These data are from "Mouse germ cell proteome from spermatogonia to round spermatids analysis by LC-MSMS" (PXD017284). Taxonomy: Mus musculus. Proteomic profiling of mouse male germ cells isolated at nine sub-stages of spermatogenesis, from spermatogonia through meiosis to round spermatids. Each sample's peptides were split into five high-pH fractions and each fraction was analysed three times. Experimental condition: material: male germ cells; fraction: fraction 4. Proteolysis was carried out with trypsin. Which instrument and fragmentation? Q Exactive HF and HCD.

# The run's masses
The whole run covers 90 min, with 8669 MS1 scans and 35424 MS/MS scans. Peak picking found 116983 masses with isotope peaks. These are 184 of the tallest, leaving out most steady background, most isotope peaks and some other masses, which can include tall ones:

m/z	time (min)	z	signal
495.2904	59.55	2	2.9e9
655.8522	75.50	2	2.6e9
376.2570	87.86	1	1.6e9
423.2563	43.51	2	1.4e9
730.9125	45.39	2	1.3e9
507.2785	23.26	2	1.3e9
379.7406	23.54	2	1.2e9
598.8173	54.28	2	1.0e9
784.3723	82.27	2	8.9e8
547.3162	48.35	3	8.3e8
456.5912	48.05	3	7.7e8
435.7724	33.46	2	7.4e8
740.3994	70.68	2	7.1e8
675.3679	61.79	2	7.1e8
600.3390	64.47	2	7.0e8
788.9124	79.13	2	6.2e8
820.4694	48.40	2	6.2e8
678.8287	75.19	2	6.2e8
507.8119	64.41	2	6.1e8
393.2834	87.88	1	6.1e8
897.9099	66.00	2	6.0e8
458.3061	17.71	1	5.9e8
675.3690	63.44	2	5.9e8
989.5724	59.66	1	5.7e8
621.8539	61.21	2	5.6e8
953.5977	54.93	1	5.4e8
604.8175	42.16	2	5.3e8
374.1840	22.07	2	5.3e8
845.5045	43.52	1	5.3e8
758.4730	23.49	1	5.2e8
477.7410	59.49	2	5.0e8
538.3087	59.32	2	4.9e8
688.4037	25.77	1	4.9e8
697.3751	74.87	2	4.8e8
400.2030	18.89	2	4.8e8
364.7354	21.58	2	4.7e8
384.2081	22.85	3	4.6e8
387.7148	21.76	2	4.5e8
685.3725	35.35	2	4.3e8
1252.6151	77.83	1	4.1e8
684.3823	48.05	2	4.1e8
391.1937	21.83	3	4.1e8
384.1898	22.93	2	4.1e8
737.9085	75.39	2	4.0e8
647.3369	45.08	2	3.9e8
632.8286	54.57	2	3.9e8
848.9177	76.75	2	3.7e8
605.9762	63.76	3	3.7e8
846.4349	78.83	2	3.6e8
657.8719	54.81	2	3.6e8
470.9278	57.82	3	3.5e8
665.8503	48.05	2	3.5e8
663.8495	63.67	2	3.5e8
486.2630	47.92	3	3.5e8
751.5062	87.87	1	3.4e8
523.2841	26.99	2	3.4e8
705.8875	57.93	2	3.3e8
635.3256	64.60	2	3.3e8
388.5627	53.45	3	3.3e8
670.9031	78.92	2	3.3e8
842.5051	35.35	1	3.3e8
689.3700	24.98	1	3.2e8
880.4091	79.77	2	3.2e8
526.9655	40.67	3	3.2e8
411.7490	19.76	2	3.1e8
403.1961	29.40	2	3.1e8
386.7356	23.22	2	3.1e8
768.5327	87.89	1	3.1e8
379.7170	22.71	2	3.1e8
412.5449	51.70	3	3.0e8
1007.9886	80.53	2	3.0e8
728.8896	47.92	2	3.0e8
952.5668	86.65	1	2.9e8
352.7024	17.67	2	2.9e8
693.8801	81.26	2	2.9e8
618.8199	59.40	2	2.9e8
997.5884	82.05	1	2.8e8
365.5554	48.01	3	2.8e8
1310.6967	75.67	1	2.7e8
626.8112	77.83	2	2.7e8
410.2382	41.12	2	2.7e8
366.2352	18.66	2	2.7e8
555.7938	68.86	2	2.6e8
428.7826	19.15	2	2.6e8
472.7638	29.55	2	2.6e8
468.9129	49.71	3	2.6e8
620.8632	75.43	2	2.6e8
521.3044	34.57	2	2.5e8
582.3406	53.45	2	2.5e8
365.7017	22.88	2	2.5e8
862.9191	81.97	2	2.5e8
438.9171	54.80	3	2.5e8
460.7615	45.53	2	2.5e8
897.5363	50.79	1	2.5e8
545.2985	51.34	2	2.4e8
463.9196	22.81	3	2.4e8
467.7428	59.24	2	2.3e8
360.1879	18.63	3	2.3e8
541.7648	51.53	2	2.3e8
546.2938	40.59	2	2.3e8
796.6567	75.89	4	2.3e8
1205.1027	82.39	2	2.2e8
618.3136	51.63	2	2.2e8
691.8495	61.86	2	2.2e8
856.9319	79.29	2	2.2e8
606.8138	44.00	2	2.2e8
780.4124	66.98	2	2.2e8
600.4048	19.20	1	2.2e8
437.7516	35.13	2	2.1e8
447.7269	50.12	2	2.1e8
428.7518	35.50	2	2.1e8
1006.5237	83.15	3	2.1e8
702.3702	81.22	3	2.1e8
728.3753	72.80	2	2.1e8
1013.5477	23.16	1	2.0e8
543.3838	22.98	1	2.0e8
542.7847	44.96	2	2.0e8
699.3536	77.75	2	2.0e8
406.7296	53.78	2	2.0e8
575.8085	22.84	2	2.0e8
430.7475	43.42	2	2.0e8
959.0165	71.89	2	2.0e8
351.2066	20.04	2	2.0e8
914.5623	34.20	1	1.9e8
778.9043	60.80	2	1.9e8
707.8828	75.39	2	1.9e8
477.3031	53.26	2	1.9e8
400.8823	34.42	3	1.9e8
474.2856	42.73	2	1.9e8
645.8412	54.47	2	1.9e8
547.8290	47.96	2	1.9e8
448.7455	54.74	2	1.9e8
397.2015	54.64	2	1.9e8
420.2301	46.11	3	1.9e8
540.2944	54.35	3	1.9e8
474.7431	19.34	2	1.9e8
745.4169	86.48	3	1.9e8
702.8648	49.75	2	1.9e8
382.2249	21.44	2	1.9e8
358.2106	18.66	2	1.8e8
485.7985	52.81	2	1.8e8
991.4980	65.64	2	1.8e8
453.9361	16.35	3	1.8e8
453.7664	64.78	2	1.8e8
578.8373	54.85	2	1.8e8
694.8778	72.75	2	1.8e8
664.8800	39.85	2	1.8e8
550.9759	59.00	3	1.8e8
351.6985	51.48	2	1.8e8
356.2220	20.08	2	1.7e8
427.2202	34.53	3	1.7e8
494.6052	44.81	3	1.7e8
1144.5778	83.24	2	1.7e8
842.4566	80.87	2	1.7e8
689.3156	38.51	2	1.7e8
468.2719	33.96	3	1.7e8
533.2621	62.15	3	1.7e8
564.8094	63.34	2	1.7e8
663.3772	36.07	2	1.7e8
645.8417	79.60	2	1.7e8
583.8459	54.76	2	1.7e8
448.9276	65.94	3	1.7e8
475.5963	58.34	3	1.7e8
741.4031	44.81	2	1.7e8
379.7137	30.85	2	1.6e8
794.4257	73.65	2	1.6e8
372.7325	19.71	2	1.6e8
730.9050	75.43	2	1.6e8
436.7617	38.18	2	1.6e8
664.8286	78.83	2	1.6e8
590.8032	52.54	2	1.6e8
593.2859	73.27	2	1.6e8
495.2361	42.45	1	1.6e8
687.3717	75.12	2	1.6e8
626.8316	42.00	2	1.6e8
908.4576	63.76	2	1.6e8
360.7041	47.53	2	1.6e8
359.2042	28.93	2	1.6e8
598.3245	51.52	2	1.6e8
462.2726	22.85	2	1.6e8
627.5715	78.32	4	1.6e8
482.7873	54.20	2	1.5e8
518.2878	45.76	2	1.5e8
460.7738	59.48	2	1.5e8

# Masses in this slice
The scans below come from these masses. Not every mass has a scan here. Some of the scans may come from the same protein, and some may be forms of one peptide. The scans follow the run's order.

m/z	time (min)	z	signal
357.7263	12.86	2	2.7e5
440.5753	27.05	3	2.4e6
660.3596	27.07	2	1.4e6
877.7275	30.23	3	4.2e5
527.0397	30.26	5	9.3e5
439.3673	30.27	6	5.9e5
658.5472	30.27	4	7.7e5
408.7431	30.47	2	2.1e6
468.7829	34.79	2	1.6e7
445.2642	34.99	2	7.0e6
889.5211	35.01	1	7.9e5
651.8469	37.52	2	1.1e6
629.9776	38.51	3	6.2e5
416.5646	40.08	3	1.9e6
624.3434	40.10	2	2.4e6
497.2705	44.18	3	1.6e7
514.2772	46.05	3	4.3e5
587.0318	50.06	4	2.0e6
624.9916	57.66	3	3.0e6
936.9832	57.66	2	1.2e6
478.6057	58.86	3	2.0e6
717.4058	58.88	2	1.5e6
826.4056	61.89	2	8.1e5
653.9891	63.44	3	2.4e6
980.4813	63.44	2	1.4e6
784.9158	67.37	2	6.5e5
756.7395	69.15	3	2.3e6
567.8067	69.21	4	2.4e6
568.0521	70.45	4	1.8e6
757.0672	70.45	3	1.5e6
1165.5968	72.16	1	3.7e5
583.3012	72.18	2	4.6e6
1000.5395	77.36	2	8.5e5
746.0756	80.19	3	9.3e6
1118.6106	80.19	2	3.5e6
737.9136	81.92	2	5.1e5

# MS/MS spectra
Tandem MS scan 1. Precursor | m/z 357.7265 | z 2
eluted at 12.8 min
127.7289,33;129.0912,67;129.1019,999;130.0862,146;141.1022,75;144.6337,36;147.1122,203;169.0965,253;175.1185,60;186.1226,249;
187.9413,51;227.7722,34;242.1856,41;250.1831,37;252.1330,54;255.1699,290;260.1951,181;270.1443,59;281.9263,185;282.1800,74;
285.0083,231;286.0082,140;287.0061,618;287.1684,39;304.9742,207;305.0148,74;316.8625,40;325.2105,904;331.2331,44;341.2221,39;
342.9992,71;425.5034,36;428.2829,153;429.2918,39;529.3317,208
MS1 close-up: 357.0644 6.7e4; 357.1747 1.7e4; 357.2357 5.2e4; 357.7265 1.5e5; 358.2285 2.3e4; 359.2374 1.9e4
Peak assignments: 147.11 (y1), 260.20 (y2), 331.23 (y3), 428.28 (y4), 529.33 (y5), 186.12 (b2), 287.17 (b3), 129.10 (y1-H2O), 130.09 (y1-NH3), 242.19 (y2-H2O), 169.10 (b2-NH3), 270.14 (b3-NH3), 282.18 (int PAL)
Interpretation: GKTPALK
Match confidence: almost certain, 99%
Runners-up: nothing close

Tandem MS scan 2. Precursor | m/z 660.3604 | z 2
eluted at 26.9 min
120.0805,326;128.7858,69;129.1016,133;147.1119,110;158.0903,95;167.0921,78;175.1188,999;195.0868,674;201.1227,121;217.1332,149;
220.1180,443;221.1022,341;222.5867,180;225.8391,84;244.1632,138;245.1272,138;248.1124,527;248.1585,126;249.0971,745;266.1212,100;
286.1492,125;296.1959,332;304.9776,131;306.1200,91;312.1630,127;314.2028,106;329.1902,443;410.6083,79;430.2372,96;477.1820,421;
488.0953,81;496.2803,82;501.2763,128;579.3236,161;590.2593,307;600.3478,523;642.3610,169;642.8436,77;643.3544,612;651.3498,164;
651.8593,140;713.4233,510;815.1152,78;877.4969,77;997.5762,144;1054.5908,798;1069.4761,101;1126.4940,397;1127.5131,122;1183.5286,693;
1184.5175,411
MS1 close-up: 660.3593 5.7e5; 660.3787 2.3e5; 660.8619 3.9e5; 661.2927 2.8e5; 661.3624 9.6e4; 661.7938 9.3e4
Peak assignments: 175.12 (y1), 329.19 (y3), 430.24 (y4), 501.28 (y5), 600.35 (y6), 713.42 (y7), 997.58 (y10), 1054.59 (y11), 266.12 (b2), 158.09 (y1-NH3), 312.16 (y3-NH3), 248.11 (b2-H2O), 249.10 (b2-NH3), 306.12 (b3-NH3), 477.18 (b5-NH3), 590.26 (b6-NH3), 651.35 (precursor-H2O++), 651.86 (precursor-NH3++), 167.09 (int HG-CO), 195.09 (int HG)
Interpretation: QHGGNIIVATPGR
Match confidence: almost certain, 99%
Runners-up: nothing close

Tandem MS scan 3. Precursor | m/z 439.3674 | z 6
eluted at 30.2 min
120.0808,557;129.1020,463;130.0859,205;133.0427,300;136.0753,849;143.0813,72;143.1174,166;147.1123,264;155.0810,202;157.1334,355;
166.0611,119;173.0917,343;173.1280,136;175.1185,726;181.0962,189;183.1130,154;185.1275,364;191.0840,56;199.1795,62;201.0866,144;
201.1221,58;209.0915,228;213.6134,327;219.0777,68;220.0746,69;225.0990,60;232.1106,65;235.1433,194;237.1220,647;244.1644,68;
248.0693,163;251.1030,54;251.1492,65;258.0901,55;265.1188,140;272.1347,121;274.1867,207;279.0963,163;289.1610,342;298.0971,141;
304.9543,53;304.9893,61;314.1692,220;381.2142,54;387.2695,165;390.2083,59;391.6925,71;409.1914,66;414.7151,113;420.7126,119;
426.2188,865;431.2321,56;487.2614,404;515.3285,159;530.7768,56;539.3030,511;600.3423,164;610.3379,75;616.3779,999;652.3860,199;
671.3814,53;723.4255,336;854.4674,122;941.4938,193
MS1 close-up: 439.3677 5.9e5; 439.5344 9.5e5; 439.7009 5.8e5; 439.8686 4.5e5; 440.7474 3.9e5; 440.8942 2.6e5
Peak assignments: 175.12 (y1), 289.16 (y2), 426.22 (y3), 213.61 (y3++), 539.30 (y4), 652.39 (y5), 723.43 (y6), 854.47 (y7), 941.49 (y8), 185.13 (b2), 314.17 (b3), 272.13 (y2-NH3), 409.19 (y3-NH3), 530.78 (y9-H2O++), 157.13 (a2), 133.04 (immonium C(cam))
Interpretation: IAEPC[Carbamidomethyl]SC[Carbamidomethyl]VHC[Carbamidomethyl]HTTHSMALIHNR
Match confidence: highly likely, 90%
Runners-up: nothing close

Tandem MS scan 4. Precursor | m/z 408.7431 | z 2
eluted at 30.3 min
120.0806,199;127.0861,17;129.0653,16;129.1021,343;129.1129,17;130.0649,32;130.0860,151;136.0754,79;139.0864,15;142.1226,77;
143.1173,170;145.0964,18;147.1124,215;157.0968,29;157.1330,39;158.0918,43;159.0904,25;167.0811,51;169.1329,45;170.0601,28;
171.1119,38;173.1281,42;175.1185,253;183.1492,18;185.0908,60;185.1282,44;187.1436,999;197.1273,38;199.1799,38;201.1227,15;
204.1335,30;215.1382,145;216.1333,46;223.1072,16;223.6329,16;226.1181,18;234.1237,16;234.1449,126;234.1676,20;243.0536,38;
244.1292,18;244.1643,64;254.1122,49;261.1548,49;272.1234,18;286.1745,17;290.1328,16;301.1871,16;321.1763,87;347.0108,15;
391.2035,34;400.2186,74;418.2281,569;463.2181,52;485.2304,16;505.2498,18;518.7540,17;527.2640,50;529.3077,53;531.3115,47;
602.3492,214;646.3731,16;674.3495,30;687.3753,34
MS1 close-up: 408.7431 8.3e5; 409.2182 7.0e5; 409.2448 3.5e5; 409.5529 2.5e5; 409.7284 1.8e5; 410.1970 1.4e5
Peak assignments: 147.11 (y1), 234.14 (y2), 321.18 (y3), 418.23 (y4), 531.31 (y5), 602.35 (y6), 215.14 (b2), 286.17 (b3), 129.10 (y1-H2O), 130.09 (y1-NH3), 216.13 (y2-H2O), 400.22 (y4-H2O), 197.13 (b2-H2O), 187.14 (a2), 157.10 (int PS-CO), 157.13 (int IA-CO), 167.08 (int PS-H2O), 185.09 (int PS), 185.13 (int IA), 254.11 (int PSS-H2O), 272.12 (int PSS)
Interpretation: TIALPSSK
Match confidence: almost certain, 99%
Runners-up: nothing close

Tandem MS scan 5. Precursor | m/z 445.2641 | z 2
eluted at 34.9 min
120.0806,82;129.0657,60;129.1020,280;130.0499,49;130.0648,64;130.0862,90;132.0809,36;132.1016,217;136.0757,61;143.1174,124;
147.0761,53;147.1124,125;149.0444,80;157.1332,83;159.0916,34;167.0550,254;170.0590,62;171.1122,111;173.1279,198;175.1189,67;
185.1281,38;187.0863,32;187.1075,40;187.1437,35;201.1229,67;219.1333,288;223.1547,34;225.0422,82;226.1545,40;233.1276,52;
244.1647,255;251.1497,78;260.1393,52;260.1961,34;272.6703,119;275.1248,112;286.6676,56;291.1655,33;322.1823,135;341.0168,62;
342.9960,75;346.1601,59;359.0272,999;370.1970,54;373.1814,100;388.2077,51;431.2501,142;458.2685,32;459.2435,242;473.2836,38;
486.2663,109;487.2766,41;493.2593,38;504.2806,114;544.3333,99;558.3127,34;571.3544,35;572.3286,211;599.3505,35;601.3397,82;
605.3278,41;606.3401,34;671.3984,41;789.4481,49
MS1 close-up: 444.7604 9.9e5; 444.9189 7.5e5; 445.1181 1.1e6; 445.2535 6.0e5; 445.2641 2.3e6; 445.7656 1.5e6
Peak assignments: 132.10 (y1), 219.13 (y2), 185.13 (b2), 322.18 (b3), 459.24 (b4), 572.33 (b5), 286.67 (b5++), 671.40 (b6), 201.12 (y2-H2O), 157.13 (a2), 431.25 (a4), 544.33 (a5), 346.16 (int AHH), 388.21 (int HHL), 487.28 (int HHLV)
Interpretation: LAHHLVSL
Match confidence: highly likely, 95%
Runners-up: nothing close

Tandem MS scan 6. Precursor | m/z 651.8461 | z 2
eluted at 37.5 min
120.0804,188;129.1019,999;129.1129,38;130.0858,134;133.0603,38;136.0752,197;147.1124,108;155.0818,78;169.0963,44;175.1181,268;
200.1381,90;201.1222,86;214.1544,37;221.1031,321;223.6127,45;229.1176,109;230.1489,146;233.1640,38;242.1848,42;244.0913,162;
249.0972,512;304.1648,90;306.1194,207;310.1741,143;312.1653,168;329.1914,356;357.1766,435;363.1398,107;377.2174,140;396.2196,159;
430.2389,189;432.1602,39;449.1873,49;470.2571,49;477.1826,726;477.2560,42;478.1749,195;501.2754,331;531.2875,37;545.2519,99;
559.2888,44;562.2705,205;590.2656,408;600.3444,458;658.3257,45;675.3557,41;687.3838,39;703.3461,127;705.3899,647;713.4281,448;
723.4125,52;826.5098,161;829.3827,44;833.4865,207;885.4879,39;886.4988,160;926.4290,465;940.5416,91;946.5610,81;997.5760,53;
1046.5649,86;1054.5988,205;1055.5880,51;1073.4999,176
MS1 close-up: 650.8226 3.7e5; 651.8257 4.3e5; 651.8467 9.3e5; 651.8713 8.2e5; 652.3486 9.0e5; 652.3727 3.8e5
Against scan 2, this peptide measures about 17.03 Da lighter. Shared peaks include that scan's y1, y3, y4, y5, y6, y7, y10 and y11. Shifted by that mass: that scan's b2 to 249.10.
Peak assignments: 175.12 (y1), 329.19 (y3), 430.24 (y4), 501.28 (y5), 600.34 (y6), 713.43 (y7), 826.51 (y8), 997.58 (y10), 1054.60 (y11), 249.10 (b2), 306.12 (b3), 363.14 (b4), 477.18 (b5), 590.27 (b6), 703.35 (b7), 312.17 (y3-NH3), 221.10 (a2), 449.19 (a5), 562.27 (a6), 675.36 (a7), 155.08 (int PG), 129.11 (immonium R)
Interpretation: [Gln->pyro-Glu]-QHGGNIIVATPGR
Match confidence: almost certain, 99%
Runners-up: nothing close
Likely also present: TKFPAEQYYR, 2+, precursor 651.83. Ions: 230.15 (b2), 377.22 (b3), 829.38 (y6), 926.43 (y7), 1073.50 (y8)

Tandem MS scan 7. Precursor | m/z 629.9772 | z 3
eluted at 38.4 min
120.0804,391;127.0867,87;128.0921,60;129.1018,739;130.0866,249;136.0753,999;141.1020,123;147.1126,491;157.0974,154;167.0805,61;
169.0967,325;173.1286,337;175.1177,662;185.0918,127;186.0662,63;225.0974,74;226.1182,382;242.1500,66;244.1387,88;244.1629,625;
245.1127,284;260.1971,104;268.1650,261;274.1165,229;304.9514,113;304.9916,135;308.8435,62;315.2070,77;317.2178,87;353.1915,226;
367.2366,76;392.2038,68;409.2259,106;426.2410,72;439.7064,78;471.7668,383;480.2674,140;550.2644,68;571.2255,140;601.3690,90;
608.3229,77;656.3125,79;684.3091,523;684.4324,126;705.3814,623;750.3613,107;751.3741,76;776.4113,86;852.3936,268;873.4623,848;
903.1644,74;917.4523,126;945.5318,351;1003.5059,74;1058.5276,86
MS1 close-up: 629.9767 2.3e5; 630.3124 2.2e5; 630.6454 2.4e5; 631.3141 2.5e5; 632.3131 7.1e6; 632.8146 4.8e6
Peak assignments: 175.12 (y1), 409.23 (y3), 480.27 (y4), 608.32 (y5), 705.38 (y6), 353.19 (y6++), 776.41 (y7), 873.46 (y8), 225.10 (b2), 571.23 (b5), 684.31 (b6), 852.39 (b8), 392.20 (y3-NH3), 656.31 (a6), 136.08 (immonium Y)
Interpretation: HSMTNLPAYPAPQAPHR
Match confidence: almost certain, 99%
Runners-up: nothing close

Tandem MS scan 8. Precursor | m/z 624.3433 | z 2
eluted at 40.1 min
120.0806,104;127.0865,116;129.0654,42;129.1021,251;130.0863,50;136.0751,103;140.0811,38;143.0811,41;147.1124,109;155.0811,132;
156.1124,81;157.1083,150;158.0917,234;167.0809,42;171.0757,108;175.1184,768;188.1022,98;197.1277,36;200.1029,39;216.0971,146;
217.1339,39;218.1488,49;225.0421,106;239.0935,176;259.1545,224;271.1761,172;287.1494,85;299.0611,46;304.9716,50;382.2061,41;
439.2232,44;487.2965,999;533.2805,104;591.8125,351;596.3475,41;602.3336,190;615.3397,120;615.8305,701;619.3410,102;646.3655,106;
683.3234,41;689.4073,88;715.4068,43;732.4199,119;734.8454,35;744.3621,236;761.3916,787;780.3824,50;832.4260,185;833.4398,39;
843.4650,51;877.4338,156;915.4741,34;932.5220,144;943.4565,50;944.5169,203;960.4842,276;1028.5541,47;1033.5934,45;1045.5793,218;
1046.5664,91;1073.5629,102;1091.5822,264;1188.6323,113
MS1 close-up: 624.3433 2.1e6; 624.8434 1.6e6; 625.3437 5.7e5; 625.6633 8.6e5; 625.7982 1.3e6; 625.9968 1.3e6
Peak assignments: 175.12 (y1), 487.30 (y4), 715.41 (y6), 843.47 (y7), 944.52 (y8), 1091.58 (y9), 533.28 (b4), 646.37 (b5), 761.39 (b6), 832.43 (b7), 960.48 (b8), 1073.56 (b9), 157.11 (y1-H2O), 158.09 (y1-NH3), 271.18 (y2-NH3), 287.15 (b2-NH3), 744.36 (b6-NH3), 943.46 (b8-NH3), 1045.58 (a9), 615.34 (precursor-H2O++), 615.83 (precursor-NH3++), 200.10 (int AQ), 120.08 (immonium F)
Interpretation: RFTQLDAQLR
Match confidence: almost certain, 99%
Runners-up: nothing close

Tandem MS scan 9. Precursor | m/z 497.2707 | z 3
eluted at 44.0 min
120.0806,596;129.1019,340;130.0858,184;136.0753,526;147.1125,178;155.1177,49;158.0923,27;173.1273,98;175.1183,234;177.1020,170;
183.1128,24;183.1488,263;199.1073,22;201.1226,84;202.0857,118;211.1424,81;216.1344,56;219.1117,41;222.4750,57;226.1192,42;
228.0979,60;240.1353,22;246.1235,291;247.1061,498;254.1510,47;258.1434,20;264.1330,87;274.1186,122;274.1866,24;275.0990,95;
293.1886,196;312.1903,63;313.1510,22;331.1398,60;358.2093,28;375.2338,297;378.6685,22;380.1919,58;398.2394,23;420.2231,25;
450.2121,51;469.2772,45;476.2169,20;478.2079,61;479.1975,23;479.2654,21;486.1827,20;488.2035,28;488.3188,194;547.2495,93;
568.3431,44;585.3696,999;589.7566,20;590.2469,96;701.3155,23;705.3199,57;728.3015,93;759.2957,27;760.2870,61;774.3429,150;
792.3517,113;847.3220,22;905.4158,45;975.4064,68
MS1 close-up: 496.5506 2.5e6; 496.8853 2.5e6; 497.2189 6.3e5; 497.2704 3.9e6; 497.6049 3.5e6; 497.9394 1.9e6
Peak assignments: 175.12 (y1), 274.19 (y2), 375.23 (y3), 488.32 (y4), 585.37 (y5), 293.19 (y5++), 258.14 (b2), 476.22 (b4), 547.25 (b5), 705.32 (b7), 792.35 (b8), 158.09 (y1-NH3), 358.21 (y3-NH3), 568.34 (y5-NH3), 240.14 (b2-H2O), 774.34 (b8-H2O), 312.19 (int PIT)
Interpretation: KESMATGSIPITVR
Match confidence: almost certain, 99%
Runners-up: nothing close

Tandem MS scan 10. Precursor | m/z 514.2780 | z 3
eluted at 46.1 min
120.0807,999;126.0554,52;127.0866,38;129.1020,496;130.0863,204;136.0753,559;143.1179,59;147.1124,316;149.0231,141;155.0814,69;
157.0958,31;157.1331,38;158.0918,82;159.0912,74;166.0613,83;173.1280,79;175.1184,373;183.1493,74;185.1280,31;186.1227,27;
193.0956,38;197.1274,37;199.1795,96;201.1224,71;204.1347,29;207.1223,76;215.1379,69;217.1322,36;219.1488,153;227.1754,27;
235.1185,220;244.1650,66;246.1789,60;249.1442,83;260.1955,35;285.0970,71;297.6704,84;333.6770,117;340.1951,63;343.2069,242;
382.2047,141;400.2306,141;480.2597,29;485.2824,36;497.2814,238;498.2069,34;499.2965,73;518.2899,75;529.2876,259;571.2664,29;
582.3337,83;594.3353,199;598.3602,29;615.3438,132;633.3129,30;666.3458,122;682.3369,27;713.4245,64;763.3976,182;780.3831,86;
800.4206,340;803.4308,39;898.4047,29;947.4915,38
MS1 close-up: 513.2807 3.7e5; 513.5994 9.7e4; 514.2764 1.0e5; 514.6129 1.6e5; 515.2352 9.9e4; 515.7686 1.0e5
Peak assignments: 175.12 (y1), 400.23 (y4), 497.28 (y5), 249.14 (y5++), 594.34 (y6), 297.67 (y6++), 499.30 (b4), 598.36 (b5), 800.42 (b7), 947.49 (b8), 158.09 (y1-NH3), 480.26 (y5-NH3), 120.08 (immonium F)
Interpretation: RQTLVSDFPPPAGR
Match confidence: almost certain, 99%
Runners-up: nothing close

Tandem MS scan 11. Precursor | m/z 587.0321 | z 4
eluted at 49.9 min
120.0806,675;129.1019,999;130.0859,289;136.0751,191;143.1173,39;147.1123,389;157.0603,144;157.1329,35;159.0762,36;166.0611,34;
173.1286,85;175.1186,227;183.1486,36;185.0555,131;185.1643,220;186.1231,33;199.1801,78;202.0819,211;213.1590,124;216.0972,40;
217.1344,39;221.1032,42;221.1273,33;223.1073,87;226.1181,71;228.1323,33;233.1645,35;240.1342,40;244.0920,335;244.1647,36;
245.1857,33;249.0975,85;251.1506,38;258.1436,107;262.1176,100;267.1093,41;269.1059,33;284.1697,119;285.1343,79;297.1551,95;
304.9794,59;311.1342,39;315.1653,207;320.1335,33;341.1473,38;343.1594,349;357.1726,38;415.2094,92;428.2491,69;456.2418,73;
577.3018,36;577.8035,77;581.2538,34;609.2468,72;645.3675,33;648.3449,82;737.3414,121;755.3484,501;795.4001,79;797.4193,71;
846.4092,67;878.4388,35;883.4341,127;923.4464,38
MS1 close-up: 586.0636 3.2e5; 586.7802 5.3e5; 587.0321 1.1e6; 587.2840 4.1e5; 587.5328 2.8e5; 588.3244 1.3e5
Peak assignments: 147.11 (y1), 284.17 (y2), 415.21 (y3), 755.35 (y6), 883.43 (y7), 846.41 (y14++), 202.08 (b2), 129.10 (y1-H2O), 130.09 (y1-NH3), 737.34 (y6-H2O), 185.06 (b2-NH3), 297.16 (int NSL-H2O), 315.17 (int NSL), 120.08 (immonium F)
Interpretation: SNNSLHFAETFNVKPQDMHK with an M+1 precursor
Match confidence: highly likely, 90%
Runners-up: nothing close

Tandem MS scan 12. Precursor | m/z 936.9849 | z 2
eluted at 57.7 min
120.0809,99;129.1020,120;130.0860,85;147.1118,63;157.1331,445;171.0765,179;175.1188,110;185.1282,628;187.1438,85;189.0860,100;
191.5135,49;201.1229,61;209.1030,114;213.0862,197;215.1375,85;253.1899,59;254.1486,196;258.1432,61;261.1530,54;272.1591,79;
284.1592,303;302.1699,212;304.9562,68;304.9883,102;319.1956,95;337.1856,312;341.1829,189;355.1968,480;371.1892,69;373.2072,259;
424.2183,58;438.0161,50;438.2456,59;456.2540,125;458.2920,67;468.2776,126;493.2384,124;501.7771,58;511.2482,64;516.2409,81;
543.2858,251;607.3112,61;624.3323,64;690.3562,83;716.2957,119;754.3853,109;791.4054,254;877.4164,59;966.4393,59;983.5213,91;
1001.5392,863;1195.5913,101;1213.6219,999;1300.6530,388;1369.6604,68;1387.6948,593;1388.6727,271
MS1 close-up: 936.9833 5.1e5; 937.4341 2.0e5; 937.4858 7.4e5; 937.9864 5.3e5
Peak assignments: 147.11 (y1), 319.20 (y3), 456.25 (y4), 543.29 (y5), 690.36 (y6), 791.41 (y7), 1001.54 (y9), 1213.62 (y11), 607.31 (y11++), 1300.65 (y12), 1387.69 (y13), 185.13 (b2), 272.16 (b3), 373.21 (b4), 129.10 (y1-H2O), 130.09 (y1-NH3), 302.17 (y3-NH3), 438.25 (y4-H2O), 983.52 (y9-H2O), 1195.59 (y11-H2O), 1369.66 (y13-H2O), 254.15 (b3-H2O), 355.20 (b4-H2O), 468.28 (b5-H2O), 157.13 (a2), 171.08 (int ST-H2O), 187.14 (int TL-CO), 189.09 (int ST), 201.12 (int LS), 209.10 (int HA), 213.09 (int PD), 215.14 (int TL), 120.08 (immonium F)
Interpretation: ALSTLSSPDPLTFSHATK
Match confidence: almost certain, 99%
Runners-up: nothing close

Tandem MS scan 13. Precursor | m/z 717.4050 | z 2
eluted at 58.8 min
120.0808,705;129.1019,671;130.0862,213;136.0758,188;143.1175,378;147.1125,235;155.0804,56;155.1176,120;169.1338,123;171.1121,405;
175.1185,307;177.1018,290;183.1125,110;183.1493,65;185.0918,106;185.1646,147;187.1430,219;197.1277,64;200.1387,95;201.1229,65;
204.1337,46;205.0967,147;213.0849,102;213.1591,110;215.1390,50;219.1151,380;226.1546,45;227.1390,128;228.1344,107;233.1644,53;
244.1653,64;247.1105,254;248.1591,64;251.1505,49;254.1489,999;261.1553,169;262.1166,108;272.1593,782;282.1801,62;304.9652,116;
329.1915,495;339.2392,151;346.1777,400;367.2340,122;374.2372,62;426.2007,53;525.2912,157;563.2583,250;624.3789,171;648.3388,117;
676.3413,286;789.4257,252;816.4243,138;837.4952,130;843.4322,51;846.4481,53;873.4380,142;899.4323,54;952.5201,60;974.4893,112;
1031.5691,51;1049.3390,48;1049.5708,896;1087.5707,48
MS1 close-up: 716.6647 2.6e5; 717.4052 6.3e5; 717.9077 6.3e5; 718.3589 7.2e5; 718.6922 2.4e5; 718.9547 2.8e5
Peak assignments: 147.11 (y1), 204.13 (y2), 261.16 (y3), 374.24 (y4), 624.38 (y6), 837.50 (y9), 952.52 (y10), 1049.57 (y11), 525.29 (y11++), 171.11 (b2), 272.16 (b3), 129.10 (y1-H2O), 130.09 (y1-NH3), 1031.57 (y11-H2O), 254.15 (b3-H2O), 367.23 (b4-H2O), 143.12 (a2), 244.17 (a3), 228.13 (int IGG), 426.20 (int PDGGV), 563.26 (int PDGGVH)
Interpretation: GLTIPDGGVHIIGGK
Match confidence: almost certain, 99%
Runners-up: nothing close

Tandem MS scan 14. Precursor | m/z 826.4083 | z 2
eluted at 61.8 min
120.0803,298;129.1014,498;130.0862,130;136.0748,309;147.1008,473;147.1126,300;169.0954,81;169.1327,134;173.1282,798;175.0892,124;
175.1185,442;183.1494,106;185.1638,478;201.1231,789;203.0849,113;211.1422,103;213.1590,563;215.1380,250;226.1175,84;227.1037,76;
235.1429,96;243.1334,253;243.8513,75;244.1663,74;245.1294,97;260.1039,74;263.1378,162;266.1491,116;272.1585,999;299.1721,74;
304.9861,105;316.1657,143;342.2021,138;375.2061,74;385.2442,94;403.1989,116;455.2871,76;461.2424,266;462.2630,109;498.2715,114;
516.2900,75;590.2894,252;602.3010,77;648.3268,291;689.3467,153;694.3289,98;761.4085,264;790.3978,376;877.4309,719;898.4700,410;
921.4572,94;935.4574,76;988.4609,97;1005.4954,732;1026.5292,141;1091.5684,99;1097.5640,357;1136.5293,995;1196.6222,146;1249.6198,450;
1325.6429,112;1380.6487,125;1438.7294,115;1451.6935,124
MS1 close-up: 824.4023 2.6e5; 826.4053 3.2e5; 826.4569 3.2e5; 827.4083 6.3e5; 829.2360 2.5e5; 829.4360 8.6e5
Peak assignments: 175.12 (y1), 461.24 (y4), 590.29 (y5), 689.35 (y6), 790.40 (y7), 877.43 (y8), 1005.50 (y9), 1136.53 (y10), 1249.62 (y11), 1380.65 (y12), 1451.69 (y13), 201.12 (b2), 272.16 (b3), 403.20 (b4), 516.29 (b5), 988.46 (y9-NH3), 498.27 (b5-H2O), 173.13 (a2), 244.17 (a3), 375.21 (a4), 175.09 (int AM-CO), 203.08 (int AM), 245.13 (int ML), 260.10 (int MQ), 316.17 (int AML)
Interpretation: TVAMLMQSTVESAQR
Match confidence: almost certain, 99%
Runners-up: nothing close

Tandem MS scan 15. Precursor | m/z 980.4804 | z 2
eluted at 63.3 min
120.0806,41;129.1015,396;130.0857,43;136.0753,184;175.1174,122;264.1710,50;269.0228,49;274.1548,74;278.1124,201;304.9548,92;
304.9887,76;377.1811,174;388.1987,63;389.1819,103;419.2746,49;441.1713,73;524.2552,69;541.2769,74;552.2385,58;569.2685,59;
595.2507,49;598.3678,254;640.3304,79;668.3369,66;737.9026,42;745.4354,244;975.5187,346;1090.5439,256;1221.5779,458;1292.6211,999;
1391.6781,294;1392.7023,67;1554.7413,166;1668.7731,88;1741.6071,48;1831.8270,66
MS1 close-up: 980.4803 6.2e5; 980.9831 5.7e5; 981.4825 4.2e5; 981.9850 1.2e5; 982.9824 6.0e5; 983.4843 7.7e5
Peak assignments: 175.12 (y1), 598.37 (y6), 745.44 (y7), 975.52 (y9), 1090.54 (y10), 1221.58 (y11), 1292.62 (y12), 1391.68 (y13), 1554.74 (y14), 1668.77 (y15), 1831.83 (y16), 569.27 (b4), 668.34 (b5), 274.15 (b2-H2O), 388.20 (b3-H2O), 389.18 (b3-NH3), 552.24 (b4-NH3), 264.17 (a2), 541.28 (a4), 278.11 (int YN), 377.18 (int NYV), 441.17 (int YNY), 120.08 (immonium F), 136.08 (immonium Y)
Interpretation: KYNYVAMDTEFPGVVAR
Match confidence: almost certain, 99%
Runners-up: nothing close

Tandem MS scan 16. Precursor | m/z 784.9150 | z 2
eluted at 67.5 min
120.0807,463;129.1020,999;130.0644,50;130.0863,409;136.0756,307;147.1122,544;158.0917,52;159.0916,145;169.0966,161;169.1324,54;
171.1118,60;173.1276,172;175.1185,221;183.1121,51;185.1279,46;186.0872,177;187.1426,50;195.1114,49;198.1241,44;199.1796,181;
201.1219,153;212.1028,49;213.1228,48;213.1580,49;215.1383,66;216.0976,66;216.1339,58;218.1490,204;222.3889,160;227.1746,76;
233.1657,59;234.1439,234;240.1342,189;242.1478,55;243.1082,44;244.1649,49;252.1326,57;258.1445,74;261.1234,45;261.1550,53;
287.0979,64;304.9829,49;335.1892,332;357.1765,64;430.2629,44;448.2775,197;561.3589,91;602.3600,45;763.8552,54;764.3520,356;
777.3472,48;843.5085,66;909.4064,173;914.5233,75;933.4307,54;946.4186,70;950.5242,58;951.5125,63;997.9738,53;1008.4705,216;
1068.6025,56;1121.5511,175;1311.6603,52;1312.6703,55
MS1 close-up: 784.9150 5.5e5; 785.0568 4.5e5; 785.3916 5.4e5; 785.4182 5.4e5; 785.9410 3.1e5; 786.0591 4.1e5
Peak assignments: 147.11 (y1), 234.14 (y2), 335.19 (y3), 448.28 (y4), 561.36 (y5), 1068.60 (y10), 258.14 (b2), 909.41 (b8), 1008.47 (b9), 1121.55 (b10), 129.10 (y1-H2O), 130.09 (y1-NH3), 216.13 (y2-H2O), 430.26 (y4-H2O), 240.13 (b2-H2O), 120.08 (immonium F)
Interpretation: KENEGFGFVILTSK
Match confidence: almost certain, 99%
Runners-up: nothing close

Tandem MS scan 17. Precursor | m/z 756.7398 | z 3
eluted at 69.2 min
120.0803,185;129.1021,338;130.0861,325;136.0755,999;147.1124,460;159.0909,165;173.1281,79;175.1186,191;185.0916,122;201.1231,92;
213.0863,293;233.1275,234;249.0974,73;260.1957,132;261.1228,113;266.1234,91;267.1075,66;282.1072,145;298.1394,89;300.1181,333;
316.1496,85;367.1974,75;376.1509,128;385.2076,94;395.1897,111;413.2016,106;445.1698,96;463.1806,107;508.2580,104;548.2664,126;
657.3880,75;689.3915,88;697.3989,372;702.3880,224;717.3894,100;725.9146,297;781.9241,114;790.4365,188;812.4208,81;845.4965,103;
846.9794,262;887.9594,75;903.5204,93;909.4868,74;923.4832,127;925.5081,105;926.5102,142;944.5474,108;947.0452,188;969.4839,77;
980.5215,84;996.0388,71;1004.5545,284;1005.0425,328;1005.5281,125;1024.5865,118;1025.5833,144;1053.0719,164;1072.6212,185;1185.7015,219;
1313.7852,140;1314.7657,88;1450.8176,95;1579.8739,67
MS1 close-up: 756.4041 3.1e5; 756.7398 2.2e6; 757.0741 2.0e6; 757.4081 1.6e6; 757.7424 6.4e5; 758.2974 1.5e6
Peak assignments: 147.11 (y1), 260.20 (y2), 689.39 (y6), 845.50 (y7), 1072.62 (y9), 1185.70 (y10), 1313.79 (y11), 657.39 (y11++), 1450.82 (y12), 725.91 (y12++), 1579.87 (y13), 790.44 (y13++), 846.98 (y14++), 903.52 (y15++), 947.05 (y16++), 1004.55 (y17++), 1053.07 (y18++), 702.39 (y18+++), 261.12 (b2), 376.15 (b3), 463.18 (b4), 969.48 (b16++), 129.10 (y1-H2O), 130.09 (y1-NH3), 781.92 (y13-NH3++), 996.04 (y17-NH3++), 445.17 (b4-H2O), 233.13 (a2), 173.13 (int SI-CO), 185.09 (int PD-CO), 201.12 (int SI), 213.09 (int PD), 249.10 (int EH-H2O), 266.12 (int HQ), 267.11 (int EH), 282.11 (int PDS-H2O), 298.14 (int DSI-H2O), 300.12 (int PDS), 316.15 (int DSI), 413.20 (int PDSI), 120.08 (immonium F), 136.08 (immonium Y)
Interpretation: YPDSILEHQIQVRPFNALK
Match confidence: almost certain, 99%
Runners-up: nothing close

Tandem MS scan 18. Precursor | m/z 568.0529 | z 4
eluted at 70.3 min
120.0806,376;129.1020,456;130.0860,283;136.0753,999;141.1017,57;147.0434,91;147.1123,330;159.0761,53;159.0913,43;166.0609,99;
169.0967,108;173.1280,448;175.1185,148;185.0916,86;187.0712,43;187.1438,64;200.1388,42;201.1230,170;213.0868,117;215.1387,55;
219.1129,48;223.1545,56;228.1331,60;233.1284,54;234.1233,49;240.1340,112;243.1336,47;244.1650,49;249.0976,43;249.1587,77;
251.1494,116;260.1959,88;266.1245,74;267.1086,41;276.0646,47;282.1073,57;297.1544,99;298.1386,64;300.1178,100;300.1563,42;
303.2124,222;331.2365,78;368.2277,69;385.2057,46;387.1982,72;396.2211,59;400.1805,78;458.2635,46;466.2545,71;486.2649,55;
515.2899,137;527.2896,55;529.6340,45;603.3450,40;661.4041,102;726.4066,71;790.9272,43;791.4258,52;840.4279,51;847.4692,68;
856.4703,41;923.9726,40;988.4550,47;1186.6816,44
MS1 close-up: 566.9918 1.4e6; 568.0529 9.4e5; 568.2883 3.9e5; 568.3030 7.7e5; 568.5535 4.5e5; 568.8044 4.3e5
Compared with scan 17, this peptide measures about 0.98 Da heavier. Recurring here: that scan's y1 and y2. Moved by the same mass, divided by the ion's charge: scan 17's y10 to 1186.68, y12++ to 726.41, y13++ to 790.93, y14++ to 847.47.
Peak assignments: 147.11 (y1), 260.20 (y2), 331.24 (y3), 1186.68 (y10), 726.41 (y12++), 790.93 (y13++), 847.47 (y14++), 527.29 (y18++++), 129.10 (y1-H2O), 130.09 (y1-NH3), 233.13 (a2), 282.11 (int PDS-H2O), 300.12 (int PDS), 300.16 (int N[Deamidated]AL), 120.08 (immonium F), 136.08 (immonium Y), 791.43 (y13++ isotope)
Interpretation: YPDSILEHQIQVRPFN[Deamidated]ALK
Match confidence: more likely than not, 80%
Runners-up: nothing close

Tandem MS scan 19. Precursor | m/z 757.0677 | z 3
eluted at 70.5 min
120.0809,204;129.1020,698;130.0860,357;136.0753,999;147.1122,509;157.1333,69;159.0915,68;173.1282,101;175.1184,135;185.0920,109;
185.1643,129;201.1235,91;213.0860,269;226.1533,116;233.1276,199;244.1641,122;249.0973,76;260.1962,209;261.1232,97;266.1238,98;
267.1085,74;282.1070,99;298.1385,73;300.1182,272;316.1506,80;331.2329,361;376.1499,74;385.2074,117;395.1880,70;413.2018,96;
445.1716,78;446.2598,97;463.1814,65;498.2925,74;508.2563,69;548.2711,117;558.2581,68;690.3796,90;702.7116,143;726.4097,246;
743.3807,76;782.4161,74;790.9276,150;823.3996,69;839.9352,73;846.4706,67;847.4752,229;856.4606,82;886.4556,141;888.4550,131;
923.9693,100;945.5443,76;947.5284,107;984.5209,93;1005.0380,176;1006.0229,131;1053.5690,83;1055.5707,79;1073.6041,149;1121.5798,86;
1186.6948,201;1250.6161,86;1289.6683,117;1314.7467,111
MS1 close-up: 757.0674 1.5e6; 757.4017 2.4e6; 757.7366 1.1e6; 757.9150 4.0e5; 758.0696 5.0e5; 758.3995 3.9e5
Against scan 17, the neutral mass is about 0.98 Da heavier. Recurring here: that scan's b2, b3, b4, y1 and y2. Shifted by that mass, divided by the ion's charge: that scan's y6 to 690.38, y9 to 1073.60, y10 to 1186.69, y11 to 1314.75, y12++ to 726.41.
Peak assignments: 147.11 (y1), 260.20 (y2), 331.23 (y3), 446.26 (y4), 690.38 (y6), 945.54 (y8), 1073.60 (y9), 1186.69 (y10), 1314.75 (y11), 726.41 (y12++), 790.93 (y13++), 847.48 (y14++), 947.53 (y16++), 1005.04 (y17++), 1053.57 (y18++), 702.71 (y18+++), 261.12 (b2), 376.15 (b3), 463.18 (b4), 129.10 (y1-H2O), 130.09 (y1-NH3), 782.42 (y13-NH3++), 445.17 (b4-H2O), 558.26 (b5-H2O), 233.13 (a2), 173.13 (int SI-CO), 185.09 (int PD-CO), 201.12 (int SI), 213.09 (int PD), 249.10 (int EH-H2O), 266.12 (int HQ), 267.11 (int EH), 282.11 (int PDS-H2O), 298.14 (int DSI-H2O), 300.12 (int PDS), 316.15 (int DSI), 413.20 (int PDSI), 120.08 (immonium F), 136.08 (immonium Y)
Interpretation: YPDSILEHQIQVRPFN[Deamidated]ALK
Match confidence: almost certain, 99%
Runners-up: nothing close

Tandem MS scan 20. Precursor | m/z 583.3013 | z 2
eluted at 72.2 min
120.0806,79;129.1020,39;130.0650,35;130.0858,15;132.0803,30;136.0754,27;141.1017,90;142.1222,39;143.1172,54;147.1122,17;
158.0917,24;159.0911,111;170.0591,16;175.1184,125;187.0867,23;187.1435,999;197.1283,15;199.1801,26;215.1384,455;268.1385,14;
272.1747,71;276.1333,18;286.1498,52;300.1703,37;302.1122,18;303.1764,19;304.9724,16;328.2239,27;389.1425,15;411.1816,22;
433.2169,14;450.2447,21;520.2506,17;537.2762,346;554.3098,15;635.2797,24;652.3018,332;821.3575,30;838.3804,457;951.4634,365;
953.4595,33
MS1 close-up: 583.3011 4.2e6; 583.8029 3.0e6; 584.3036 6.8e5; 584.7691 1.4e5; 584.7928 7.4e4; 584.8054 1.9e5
Peak assignments: 175.12 (y1), 303.18 (y2), 450.24 (y3), 537.28 (y4), 652.30 (y5), 838.38 (y6), 951.46 (y7), 215.14 (b2), 328.22 (b3), 158.09 (y1-NH3), 286.15 (y2-NH3), 433.22 (y3-NH3), 520.25 (y4-NH3), 635.28 (y5-NH3), 821.36 (y6-NH3), 411.18 (y6-NH3++), 197.13 (b2-H2O), 187.14 (a2), 272.17 (int LW-CO), 276.13 (int FQ), 300.17 (int LW), 302.11 (int WD), 389.14 (int WDS), 120.08 (immonium F), 159.09 (immonium W)
Interpretation: TLLWDSFQR
Match confidence: almost certain, 99%
Runners-up: nothing close

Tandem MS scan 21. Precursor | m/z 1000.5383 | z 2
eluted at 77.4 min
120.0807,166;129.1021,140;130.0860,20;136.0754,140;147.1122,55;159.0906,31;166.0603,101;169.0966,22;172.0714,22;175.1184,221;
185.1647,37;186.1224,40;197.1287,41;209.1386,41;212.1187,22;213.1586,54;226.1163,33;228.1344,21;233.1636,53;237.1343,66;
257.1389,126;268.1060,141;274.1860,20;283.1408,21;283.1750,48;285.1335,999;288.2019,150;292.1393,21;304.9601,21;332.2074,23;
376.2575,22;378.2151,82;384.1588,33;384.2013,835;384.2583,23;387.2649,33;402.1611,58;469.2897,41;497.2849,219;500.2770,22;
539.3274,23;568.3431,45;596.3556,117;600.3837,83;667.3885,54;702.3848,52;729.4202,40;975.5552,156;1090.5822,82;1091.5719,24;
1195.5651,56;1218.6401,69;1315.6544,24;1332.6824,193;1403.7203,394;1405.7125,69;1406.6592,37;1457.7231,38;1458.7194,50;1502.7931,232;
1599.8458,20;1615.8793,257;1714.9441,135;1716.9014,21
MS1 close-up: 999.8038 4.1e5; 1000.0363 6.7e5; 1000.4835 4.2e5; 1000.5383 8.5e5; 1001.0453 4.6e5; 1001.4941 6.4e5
Peak assignments: 175.12 (y1), 274.19 (y2), 387.26 (y3), 600.38 (y5), 729.42 (y6), 975.56 (y8), 1090.58 (y9), 1218.64 (y10), 1332.68 (y11), 1403.72 (y12), 1502.79 (y13), 1615.88 (y14), 1714.94 (y15), 285.13 (b2), 384.20 (b3), 497.28 (b4), 596.36 (b5), 667.39 (b6), 1315.65 (y11-NH3), 257.14 (a2), 469.29 (a4), 185.16 (int VL-CO), 209.14 (int HV-CO), 213.16 (int VL), 237.13 (int HV), 120.08 (immonium F)
Interpretation: FHVLVANQDFVENVLVR with an M+1 precursor
Match confidence: almost certain, 99%
Runners-up: nothing close

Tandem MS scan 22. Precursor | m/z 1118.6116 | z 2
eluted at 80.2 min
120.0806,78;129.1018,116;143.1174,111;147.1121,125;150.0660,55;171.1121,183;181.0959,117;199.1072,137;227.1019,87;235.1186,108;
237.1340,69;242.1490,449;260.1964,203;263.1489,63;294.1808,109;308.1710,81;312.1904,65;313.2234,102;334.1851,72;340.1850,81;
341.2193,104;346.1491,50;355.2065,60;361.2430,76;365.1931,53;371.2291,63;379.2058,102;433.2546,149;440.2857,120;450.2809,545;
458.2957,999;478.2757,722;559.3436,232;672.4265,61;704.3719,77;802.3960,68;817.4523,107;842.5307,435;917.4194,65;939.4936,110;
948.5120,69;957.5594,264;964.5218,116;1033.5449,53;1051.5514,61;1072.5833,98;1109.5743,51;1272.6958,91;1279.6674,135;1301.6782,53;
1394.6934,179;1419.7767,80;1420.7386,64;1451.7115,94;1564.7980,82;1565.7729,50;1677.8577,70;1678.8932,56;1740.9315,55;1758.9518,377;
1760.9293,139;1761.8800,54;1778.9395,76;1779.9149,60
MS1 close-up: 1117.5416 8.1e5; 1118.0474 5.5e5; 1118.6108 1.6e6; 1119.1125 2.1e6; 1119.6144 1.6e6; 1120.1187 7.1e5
Peak assignments: 147.11 (y1), 260.20 (y2), 361.24 (y3), 458.30 (y4), 559.34 (y5), 672.43 (y6), 842.53 (y8), 957.56 (y9), 1072.58 (y10), 1272.70 (y12), 1419.78 (y13), 1758.95 (y16), 948.51 (y17++), 171.11 (b2), 242.15 (b3), 341.22 (b4), 478.28 (b5), 704.37 (b7), 817.45 (b8), 964.52 (b9), 1051.55 (b10), 1279.67 (b12), 1394.69 (b13), 1451.71 (b14), 1564.80 (b15), 1778.94 (b17), 129.10 (y1-H2O), 440.29 (y4-H2O), 1740.93 (y16-H2O), 939.49 (y17-H2O++), 1760.93 (b17-H2O), 143.12 (a2), 313.22 (a4), 450.28 (a5), 181.10 (int TP-H2O), 199.11 (int TP), 227.10 (int PE), 235.12 (int HP), 237.13 (int VH), 294.18 (int LTP-H2O), 308.17 (int AVH), 312.19 (int LTP), 334.19 (int VHP), 340.19 (int PEL), 120.08 (immonium F)
Interpretation: GIAVHPELFSIDN[Deamidated]GLLTPTLK
Match confidence: almost certain, 99%
Runners-up: nothing close

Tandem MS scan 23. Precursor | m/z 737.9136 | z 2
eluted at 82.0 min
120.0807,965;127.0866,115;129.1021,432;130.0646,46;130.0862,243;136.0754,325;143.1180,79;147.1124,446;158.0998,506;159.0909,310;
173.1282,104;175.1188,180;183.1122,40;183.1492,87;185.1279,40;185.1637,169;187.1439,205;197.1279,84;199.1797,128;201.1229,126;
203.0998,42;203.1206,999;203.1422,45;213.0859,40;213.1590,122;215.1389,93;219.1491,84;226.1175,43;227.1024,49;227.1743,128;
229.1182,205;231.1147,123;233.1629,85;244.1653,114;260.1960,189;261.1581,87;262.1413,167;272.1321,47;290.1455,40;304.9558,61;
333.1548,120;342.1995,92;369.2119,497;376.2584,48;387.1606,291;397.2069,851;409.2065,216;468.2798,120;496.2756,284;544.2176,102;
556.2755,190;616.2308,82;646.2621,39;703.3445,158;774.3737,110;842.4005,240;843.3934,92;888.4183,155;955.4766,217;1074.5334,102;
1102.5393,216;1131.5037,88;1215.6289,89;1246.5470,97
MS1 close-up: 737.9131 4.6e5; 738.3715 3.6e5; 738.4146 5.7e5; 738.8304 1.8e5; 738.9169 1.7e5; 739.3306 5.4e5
Peak assignments: 147.11 (y1), 260.20 (y2), 272.13 (b2), 387.16 (b3), 616.23 (b5), 842.40 (b7), 955.48 (b8), 1102.54 (b9), 1215.63 (b10), 129.10 (y1-H2O), 130.09 (y1-NH3), 342.20 (int DLL), 120.08 (immonium F)
Interpretation: RDN[Deamidated]NDLLLFILK
Match confidence: highly likely, 95%
Runners-up: nothing close

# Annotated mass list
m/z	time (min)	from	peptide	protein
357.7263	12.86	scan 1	GKTPALK	Mcm4
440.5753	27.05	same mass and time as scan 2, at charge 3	QHGGNIIVATPGR	Ddx55
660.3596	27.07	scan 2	QHGGNIIVATPGR	Ddx55
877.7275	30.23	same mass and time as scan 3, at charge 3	IAEPC[Carbamidomethyl]SC[Carbamidomethyl]VHC[Carbamidomethyl]HTTHSMALIHNR	Mcm4
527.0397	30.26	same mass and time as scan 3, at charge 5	IAEPC[Carbamidomethyl]SC[Carbamidomethyl]VHC[Carbamidomethyl]HTTHSMALIHNR	Mcm4
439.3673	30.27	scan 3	IAEPC[Carbamidomethyl]SC[Carbamidomethyl]VHC[Carbamidomethyl]HTTHSMALIHNR	Mcm4
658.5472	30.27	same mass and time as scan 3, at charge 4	IAEPC[Carbamidomethyl]SC[Carbamidomethyl]VHC[Carbamidomethyl]HTTHSMALIHNR	Mcm4
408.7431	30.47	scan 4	TIALPSSK	Washc2
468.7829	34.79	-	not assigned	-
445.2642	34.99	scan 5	LAHHLVSL	Mcm4
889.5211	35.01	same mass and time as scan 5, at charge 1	LAHHLVSL	Mcm4
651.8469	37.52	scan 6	[Gln->pyro-Glu]-QHGGNIIVATPGR	Ddx55
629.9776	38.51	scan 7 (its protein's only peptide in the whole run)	HSMTNLPAYPAPQAPHR	Dtx2 (or a close relative) (rests on one peptide)
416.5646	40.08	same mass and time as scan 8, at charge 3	RFTQLDAQLR	Ell
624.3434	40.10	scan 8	RFTQLDAQLR	Ell
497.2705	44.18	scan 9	KESMATGSIPITVR	Mcm2
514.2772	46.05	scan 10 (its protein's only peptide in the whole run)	RQTLVSDFPPPAGR	Rab3gap1 (rests on one peptide)
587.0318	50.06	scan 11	SNNSLHFAETFNVKPQDMHK with an M+1 precursor	Haus6
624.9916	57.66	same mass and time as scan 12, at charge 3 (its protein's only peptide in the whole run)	ALSTLSSPDPLTFSHATK	Phip (rests on one peptide)
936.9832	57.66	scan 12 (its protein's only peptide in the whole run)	ALSTLSSPDPLTFSHATK	Phip (rests on one peptide)
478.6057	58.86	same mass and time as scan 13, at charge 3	GLTIPDGGVHIIGGK	Rbm12b1 (or a close relative)
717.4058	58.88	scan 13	GLTIPDGGVHIIGGK	Rbm12b1 (or a close relative)
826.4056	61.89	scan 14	TVAMLMQSTVESAQR	Mthfd1
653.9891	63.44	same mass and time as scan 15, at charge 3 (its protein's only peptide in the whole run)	KYNYVAMDTEFPGVVAR	Cnot7 (rests on one peptide)
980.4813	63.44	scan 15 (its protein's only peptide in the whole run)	KYNYVAMDTEFPGVVAR	Cnot7 (rests on one peptide)
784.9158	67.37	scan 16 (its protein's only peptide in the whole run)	KENEGFGFVILTSK	Magi3 (rests on one peptide)
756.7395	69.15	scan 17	YPDSILEHQIQVRPFNALK	Mcm4
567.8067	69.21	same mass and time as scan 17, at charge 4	YPDSILEHQIQVRPFNALK	Mcm4
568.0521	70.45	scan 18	YPDSILEHQIQVRPFN[Deamidated]ALK (uncertain)	Mcm4, if the peptide is right
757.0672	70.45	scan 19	YPDSILEHQIQVRPFN[Deamidated]ALK	Mcm4
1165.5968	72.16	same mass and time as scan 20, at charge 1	TLLWDSFQR	Haus6
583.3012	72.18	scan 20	TLLWDSFQR	Haus6
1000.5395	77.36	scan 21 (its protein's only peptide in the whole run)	FHVLVANQDFVENVLVR with an M+1 precursor	Tom1 (rests on one peptide)
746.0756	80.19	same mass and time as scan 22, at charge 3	GIAVHPELFSIDN[Deamidated]GLLTPTLK	Acsl1
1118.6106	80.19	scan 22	GIAVHPELFSIDN[Deamidated]GLLTPTLK	Acsl1
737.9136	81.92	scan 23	RDN[Deamidated]NDLLLFILK	Mcm2

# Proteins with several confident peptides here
- Scans 1, 3, 5, 17 and 19: 4 peptides of DNA replication licensing factor MCM4 (Mcm4, P49717). These scans cover residues 248-266, 321-342, 661-668 and 812-818 of its 862 residues. Scan 18 may belong here too.
- Scans 9 and 23: 2 peptides of DNA replication licensing factor MCM2 (Mcm2, P97310). These scans cover residues 752-765 and 826-837 of its 904 residues.
- Scans 11 and 20: 2 peptides of HAUS augmin-like complex, subunit 6 (Haus6, Q6NV99). These scans cover residues 144-163 and 745-753 of its 933 residues.